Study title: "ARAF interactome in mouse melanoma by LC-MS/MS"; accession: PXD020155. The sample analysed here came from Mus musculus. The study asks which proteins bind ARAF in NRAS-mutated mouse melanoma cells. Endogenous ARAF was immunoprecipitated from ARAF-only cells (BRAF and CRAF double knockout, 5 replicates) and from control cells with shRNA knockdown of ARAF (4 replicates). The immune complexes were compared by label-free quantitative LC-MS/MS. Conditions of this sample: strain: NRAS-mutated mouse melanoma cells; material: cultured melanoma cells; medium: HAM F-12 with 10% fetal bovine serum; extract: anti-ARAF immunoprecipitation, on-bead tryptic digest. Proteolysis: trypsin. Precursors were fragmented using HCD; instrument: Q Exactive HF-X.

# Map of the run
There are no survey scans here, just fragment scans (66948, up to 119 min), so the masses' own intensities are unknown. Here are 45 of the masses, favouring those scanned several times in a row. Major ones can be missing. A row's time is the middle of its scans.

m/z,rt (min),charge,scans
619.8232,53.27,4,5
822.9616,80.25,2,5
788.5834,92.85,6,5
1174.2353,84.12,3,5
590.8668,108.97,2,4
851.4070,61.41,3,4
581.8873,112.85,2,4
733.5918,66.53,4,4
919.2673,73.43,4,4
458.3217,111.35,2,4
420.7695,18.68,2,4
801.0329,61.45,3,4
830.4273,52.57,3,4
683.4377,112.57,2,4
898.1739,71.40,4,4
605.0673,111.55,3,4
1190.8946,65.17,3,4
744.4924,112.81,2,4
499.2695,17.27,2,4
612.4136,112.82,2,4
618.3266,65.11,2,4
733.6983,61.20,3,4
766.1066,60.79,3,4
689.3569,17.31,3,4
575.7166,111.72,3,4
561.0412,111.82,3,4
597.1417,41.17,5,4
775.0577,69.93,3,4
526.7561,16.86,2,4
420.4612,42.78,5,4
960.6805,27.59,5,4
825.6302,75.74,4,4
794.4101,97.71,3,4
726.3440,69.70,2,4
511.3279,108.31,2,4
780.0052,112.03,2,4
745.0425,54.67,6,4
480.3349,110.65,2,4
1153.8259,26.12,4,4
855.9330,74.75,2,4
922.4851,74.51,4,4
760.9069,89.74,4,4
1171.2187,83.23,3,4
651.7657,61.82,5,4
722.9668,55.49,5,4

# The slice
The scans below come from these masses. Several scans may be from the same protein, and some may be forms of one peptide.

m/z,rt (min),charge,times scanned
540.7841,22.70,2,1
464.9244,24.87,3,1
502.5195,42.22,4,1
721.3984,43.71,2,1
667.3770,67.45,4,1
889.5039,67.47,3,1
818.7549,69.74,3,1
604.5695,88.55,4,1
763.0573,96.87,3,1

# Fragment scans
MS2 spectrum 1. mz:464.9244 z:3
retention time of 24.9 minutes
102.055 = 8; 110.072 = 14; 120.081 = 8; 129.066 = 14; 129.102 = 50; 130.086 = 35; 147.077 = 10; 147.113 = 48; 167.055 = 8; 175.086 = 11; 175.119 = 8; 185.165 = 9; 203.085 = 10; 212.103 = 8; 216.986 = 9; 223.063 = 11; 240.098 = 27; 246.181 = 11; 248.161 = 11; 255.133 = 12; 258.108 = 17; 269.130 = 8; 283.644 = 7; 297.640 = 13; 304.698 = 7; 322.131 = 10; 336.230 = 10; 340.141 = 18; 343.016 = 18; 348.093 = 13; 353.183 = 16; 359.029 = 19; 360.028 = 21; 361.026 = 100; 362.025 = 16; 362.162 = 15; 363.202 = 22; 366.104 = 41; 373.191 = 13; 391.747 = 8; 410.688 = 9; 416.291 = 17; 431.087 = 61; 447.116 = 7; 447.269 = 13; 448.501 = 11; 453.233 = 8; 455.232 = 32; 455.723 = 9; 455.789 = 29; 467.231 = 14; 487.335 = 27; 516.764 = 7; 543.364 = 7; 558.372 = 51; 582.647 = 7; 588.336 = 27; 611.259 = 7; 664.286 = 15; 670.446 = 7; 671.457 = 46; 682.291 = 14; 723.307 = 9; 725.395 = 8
Matched peaks:
y1	147.113
y2	248.161
y6	670.446
b5^2	269.130
b6^2	297.640
b7^2	362.162
b8^2	410.688
b9^2	467.231
b10^2	516.764
y1-H2O	129.102
y1-NH3	130.086
imm(E)	102.055
imm(H)	110.072
Shortlist:
  GGREHGEPLVITK | firm
Source protein: Protein Shroom2 (Shroom2, A2ALU4)

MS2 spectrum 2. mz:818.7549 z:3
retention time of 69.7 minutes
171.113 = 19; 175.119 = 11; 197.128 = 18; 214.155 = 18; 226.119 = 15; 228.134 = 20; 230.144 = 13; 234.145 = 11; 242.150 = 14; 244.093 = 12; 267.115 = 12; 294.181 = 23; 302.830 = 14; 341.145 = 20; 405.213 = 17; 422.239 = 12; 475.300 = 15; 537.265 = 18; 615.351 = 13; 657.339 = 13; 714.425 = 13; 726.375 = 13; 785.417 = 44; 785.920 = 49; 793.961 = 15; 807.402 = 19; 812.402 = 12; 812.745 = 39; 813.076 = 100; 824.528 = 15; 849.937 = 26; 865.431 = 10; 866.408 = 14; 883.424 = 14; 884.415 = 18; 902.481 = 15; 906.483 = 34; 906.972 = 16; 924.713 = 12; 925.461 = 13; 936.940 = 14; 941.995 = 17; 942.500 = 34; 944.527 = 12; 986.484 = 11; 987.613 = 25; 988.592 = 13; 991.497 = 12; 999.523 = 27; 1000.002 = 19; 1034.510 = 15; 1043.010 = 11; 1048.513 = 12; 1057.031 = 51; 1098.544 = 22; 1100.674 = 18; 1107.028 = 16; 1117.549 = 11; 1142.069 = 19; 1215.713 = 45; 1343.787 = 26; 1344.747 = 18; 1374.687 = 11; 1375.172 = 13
Matched peaks:
y1	175.119
y6	615.351
y7	714.425
y9	902.481
y15^2	785.417
y16^2	849.937
y17^2	906.483
y18^2	941.995
y19^2	999.523
y20^2	1057.031
y22^2	1142.069
b2	171.113
b3	228.134
y20-NH3^2	1048.513
p-NH3^3	812.745
y15^2 M+1	785.920
p-NH3^3 M+1	813.076
y18^2 M+1	942.500
Shortlist:
  GLGLDDALEPRQASQGMVGQLAAR isolated at M+1 | firm
Source protein: RuvB-like 2 (Ruvbl2, Q9WTM5)

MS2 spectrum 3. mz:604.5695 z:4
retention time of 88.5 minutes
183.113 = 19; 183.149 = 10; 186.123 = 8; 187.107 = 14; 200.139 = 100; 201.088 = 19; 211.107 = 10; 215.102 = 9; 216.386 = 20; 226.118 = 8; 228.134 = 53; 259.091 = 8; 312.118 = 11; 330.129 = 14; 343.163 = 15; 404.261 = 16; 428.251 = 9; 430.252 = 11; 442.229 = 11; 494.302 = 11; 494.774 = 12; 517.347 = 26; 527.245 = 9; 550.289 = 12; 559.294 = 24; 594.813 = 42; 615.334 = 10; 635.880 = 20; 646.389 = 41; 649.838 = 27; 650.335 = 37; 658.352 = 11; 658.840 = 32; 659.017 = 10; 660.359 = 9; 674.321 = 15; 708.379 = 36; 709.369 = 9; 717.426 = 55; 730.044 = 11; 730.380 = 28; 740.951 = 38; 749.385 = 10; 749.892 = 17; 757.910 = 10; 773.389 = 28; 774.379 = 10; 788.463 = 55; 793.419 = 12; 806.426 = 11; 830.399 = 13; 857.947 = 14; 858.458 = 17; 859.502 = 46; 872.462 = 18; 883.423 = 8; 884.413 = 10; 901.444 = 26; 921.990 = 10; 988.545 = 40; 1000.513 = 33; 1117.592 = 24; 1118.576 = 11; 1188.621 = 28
Matched peaks:
y3	404.261
y4	517.347
y5	646.389
y6	717.426
y7	788.463
y8	859.502
y8^2	430.252
y9	988.545
y9^2	494.774
y10	1117.592
y10^2	559.294
y11	1188.621
y11^2	594.813
y12^2	658.840
y13^2	708.379
y14^2	757.910
y15^2	793.419
y16^2	857.947
y17^2	921.990
y20^3	730.044
b2	228.134
b3	343.163
b4	442.229
b7	830.399
b8	901.444
b9	1000.513
b10^2	550.289
b12^2	649.838
y12-NH3^2	650.335
y14-NH3^2	749.385
b2-NH3	211.107
b8-H2O	883.423
b8-NH3	884.413
a2	200.139
internal-DV-CO	187.107
internal-EA	201.088
internal-DV	215.102
internal-EE	259.091
internal-AEE-H2O	312.118
internal-AEE	330.129
internal-KEAV	428.251
y20^3 M+1	730.380
y14-NH3^2 M+1	749.892
Shortlist:
  NLDVMKEAVVQAEEAAAEITRK | firm
Source protein: Nucleolar protein 56 (Nop56, Q9D6Z1)

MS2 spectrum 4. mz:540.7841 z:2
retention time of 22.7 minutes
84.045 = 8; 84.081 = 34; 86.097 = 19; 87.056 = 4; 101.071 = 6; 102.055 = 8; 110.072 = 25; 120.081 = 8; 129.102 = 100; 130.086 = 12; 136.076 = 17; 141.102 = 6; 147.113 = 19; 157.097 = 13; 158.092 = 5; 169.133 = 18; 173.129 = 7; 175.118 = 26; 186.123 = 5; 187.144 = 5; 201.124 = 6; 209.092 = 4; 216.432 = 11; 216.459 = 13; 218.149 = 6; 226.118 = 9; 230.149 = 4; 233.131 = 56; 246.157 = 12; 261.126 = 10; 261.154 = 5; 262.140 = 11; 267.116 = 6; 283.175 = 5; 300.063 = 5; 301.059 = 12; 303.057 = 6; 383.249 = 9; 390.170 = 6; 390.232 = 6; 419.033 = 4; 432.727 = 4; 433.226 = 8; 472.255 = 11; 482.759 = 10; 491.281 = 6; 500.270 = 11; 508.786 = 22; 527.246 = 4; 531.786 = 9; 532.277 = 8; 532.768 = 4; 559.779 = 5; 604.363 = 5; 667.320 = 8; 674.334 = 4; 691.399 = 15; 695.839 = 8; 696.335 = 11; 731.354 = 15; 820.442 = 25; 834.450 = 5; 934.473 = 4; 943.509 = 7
Matched peaks:
y1	147.113
y2	262.140
y3	390.232
y4	491.281
y5	604.363
y6	691.399
y7	820.442
b2	261.126
b3	390.170
y1-H2O	129.102
y1-NH3	130.086
a2	233.131
p-CH4SO^2	508.786
p-NH3^2	532.277
imm(E-H2O)	84.045
imm(K-NH3)	84.081
imm(L/I)	86.097
imm(E)	102.055
Shortlist:
  M[Oxidation]IESLTKDK | firm
Source protein: RuvB-like 2 (Ruvbl2, Q9WTM5)

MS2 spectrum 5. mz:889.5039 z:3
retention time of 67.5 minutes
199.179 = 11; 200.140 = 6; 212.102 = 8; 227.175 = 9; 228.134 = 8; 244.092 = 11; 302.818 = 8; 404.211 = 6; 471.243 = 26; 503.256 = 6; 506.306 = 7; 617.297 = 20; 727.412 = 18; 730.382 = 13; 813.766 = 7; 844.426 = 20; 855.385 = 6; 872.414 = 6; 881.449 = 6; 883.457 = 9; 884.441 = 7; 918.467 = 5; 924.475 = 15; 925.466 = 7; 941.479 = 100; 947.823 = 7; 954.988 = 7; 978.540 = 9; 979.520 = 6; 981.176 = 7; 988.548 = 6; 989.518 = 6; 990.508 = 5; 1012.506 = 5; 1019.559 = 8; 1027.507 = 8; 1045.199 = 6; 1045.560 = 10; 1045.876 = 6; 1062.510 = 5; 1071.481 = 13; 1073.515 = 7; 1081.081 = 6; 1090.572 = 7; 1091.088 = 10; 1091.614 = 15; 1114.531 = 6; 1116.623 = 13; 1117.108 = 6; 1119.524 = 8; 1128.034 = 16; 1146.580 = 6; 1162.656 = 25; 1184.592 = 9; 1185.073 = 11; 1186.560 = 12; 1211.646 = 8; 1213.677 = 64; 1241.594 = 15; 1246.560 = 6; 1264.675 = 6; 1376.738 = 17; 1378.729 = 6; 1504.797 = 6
Matched peaks:
y4	404.211
y11	1116.623
y12	1213.677
y13	1376.738
y21^2	1081.081
b2	227.175
b5	506.306
b10	978.540
b11	1091.614
b12	1162.656
b14^2	727.412
y24-H2O^2	1211.646
a2	199.179
Shortlist:
  LIAHAGSLTNLAKYPASTVQILGAEK | good
Source protein: Nucleolar protein 56 (Nop56, Q9D6Z1)

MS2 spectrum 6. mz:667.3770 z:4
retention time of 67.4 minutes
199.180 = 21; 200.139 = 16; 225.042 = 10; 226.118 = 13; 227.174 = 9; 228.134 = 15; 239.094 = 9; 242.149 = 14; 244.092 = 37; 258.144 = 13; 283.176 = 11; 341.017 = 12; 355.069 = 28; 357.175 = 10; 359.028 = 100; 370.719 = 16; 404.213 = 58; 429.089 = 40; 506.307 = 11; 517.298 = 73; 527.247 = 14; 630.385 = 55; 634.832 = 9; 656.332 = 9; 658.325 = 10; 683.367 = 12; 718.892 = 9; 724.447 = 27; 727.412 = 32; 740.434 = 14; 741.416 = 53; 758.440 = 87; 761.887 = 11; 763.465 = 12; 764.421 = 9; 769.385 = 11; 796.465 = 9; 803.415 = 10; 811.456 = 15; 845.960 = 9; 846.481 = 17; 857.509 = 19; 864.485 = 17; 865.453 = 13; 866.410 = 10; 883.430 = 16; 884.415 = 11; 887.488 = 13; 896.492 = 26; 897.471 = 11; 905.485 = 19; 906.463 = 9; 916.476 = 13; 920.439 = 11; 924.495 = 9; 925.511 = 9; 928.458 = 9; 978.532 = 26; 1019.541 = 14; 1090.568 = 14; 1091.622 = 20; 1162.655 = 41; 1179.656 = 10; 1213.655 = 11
The same neutral mass as scan 5, at another charge and at about the same time. Shared peaks include that scan's b2, b5, b10, b11, b12, b14^2 and y4.
Matched peaks:
y4	404.213
y5	517.298
y6	630.385
y7	758.440
y8	857.509
b2	227.174
b5	506.307
b9	864.485
b10	978.532
b11	1091.622
b12	1162.655
b14^2	727.412
b16^2	811.456
b18^2	905.485
y2-H2O	258.144
y7-H2O	740.434
y7-NH3	741.416
y7-H2O^2	370.719
b9-H2O	846.481
b14-NH3^2	718.892
b17-H2O^2	845.960
b18-H2O^2	896.492
a2	199.180
internal-AK	200.139
internal-NL	228.134
internal-QI	242.149
internal-PAST	357.175
Shortlist:
  LIAHAGSLTNLAKYPASTVQILGAEK | firm
Source protein: Nucleolar protein 56 (Nop56, Q9D6Z1)

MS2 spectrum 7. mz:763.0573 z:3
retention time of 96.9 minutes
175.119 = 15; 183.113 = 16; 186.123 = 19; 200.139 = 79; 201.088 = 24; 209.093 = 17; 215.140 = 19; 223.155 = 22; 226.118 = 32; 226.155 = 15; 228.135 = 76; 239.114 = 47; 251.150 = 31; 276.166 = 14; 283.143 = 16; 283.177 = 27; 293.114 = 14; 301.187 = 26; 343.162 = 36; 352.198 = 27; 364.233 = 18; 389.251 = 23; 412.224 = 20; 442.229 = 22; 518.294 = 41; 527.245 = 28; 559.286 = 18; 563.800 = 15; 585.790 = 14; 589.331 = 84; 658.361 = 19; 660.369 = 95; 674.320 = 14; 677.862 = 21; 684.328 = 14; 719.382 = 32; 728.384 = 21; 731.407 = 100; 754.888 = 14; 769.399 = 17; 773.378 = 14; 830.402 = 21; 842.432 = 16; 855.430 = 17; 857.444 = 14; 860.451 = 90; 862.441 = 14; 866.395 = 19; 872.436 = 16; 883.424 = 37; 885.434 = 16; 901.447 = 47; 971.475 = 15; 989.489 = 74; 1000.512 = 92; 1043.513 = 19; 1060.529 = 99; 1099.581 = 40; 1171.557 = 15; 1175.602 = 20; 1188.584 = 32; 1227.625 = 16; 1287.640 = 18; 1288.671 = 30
Compared with scan 3, the neutral mass is about 128.10 Da lighter. Shared peaks include that scan's b2, b3, b4, b7, b8 and b9. Moved by the same mass: scan 3's y3 to 276.166 (y2 here), y4 to 389.251 (y3 here), y5 to 518.294 (y4 here), y6 to 589.331 (y5 here), y7 to 660.369 (y6 here).
Matched peaks:
y1	175.119
y2	276.166
y3	389.251
y4	518.294
y5	589.331
y6	660.369
y7	731.407
y8	860.451
y9	989.489
y10	1060.529
y11	1188.584
y12	1287.640
b2	228.135
b3	343.162
b4	442.229
b7	830.402
b8	901.447
b9	1000.512
b10	1099.581
b11	1227.625
b17^2	885.434
y3-H2O^2	186.123
y8-H2O	842.432
y9-H2O	971.475
y10-NH3	1043.513
y11-NH3	1171.557
y11-H2O^2	585.790
b8-H2O	883.424
a2	200.139
internal-EA	201.088
internal-IT	215.140
Shortlist:
  NLDVMKEAVVQAEEAAAEITR | firm
Source protein: Nucleolar protein 56 (Nop56, Q9D6Z1)

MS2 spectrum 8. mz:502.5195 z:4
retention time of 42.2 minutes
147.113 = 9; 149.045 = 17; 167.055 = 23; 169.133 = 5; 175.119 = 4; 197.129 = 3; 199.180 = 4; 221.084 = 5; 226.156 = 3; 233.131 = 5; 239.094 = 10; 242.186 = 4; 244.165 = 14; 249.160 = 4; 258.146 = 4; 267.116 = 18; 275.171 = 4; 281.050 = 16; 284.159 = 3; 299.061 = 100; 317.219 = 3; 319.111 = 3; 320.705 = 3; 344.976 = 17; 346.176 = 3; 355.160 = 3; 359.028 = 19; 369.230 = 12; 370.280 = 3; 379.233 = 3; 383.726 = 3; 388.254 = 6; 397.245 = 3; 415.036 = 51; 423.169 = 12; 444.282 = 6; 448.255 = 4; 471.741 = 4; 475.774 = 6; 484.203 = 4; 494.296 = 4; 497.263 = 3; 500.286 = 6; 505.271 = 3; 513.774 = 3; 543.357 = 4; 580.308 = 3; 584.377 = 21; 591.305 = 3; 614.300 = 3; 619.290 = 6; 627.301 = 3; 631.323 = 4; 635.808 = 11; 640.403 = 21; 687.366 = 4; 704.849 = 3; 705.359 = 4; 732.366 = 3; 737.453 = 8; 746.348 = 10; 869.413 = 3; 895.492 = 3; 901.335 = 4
Matched peaks:
y1	147.113
y2	244.165
y4	444.282
y6	640.403
y6^2	320.705
y7	737.453
y7^2	369.230
b2	242.186
b3	370.280
b8	895.492
b8^2	448.255
b9^2	513.774
b11^2	635.808
y2-H2O	226.156
b11-NH3^2	627.301
Shortlist:
  KLKPQENGMEDPPVSLPK | firm
Source protein: Nucleolar protein 56 (Nop56, Q9D6Z1)

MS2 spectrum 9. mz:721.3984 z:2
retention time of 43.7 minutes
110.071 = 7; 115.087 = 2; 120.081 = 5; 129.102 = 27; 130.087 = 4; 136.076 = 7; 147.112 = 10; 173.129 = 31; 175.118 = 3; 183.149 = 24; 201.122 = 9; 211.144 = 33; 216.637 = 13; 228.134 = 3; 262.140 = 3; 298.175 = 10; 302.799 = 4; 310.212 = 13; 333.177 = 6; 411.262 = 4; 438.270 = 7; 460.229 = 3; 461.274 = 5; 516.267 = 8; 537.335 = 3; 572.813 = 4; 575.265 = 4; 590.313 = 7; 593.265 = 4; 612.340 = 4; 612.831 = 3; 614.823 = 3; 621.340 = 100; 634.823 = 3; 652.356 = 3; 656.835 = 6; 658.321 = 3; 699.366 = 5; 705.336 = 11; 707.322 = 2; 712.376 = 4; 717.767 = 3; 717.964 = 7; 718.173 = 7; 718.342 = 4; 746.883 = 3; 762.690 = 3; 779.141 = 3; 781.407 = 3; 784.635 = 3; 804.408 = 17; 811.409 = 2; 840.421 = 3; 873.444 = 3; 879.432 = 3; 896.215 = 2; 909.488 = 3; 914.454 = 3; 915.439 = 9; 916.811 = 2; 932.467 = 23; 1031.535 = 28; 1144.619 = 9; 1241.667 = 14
Matched peaks:
y1	147.112
y3	333.177
y4	461.274
y5	590.313
y6	705.336
y7	804.408
y8	932.467
y9	1031.535
y9^2	516.267
y10	1144.619
y10^2	572.813
y11	1241.667
y11^2	621.340
b2	201.122
b3	298.175
b4	411.262
y1-H2O	129.102
y1-NH3	130.087
y8-H2O	914.454
y8-NH3	915.439
y11-H2O^2	612.340
y11-NH3^2	612.831
a2	173.129
internal-LP-CO	183.149
internal-LP	211.144
internal-VQ	228.134
internal-PLV	310.212
internal-PLVQ	438.270
internal-PLVQV	537.335
Shortlist:
  SLPLVQVDEKGEK | firm
Source protein: La-related protein 4B (Larp4b, Q6A0A2)

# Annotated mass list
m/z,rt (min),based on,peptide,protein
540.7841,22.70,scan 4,M[Oxidation]IESLTKDK,Ruvbl2
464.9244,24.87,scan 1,GGREHGEPLVITK,Shroom2
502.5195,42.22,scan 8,KLKPQENGMEDPPVSLPK,Nop56
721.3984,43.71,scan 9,SLPLVQVDEKGEK,Larp4b
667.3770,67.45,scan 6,LIAHAGSLTNLAKYPASTVQILGAEK,Nop56
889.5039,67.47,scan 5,LIAHAGSLTNLAKYPASTVQILGAEK,Nop56
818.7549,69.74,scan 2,GLGLDDALEPRQASQGMVGQLAAR isolated at M+1,Ruvbl2
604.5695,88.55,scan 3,NLDVMKEAVVQAEEAAAEITRK,Nop56
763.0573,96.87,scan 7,NLDVMKEAVVQAEEAAAEITR,Nop56

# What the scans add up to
- Scans 2 and 4: 2 peptides of RuvB-like 2 (Ruvbl2, Q9WTM5). These scans cover residues 30-53 and 178-186 of its 463 residues.
- Scans 3, 5, 6, 7 and 8: 4 peptides of Nucleolar protein 56 (Nop56, Q9D6Z1). These scans cover residues 308-333, 417-438 and 483-500 of its 580 residues.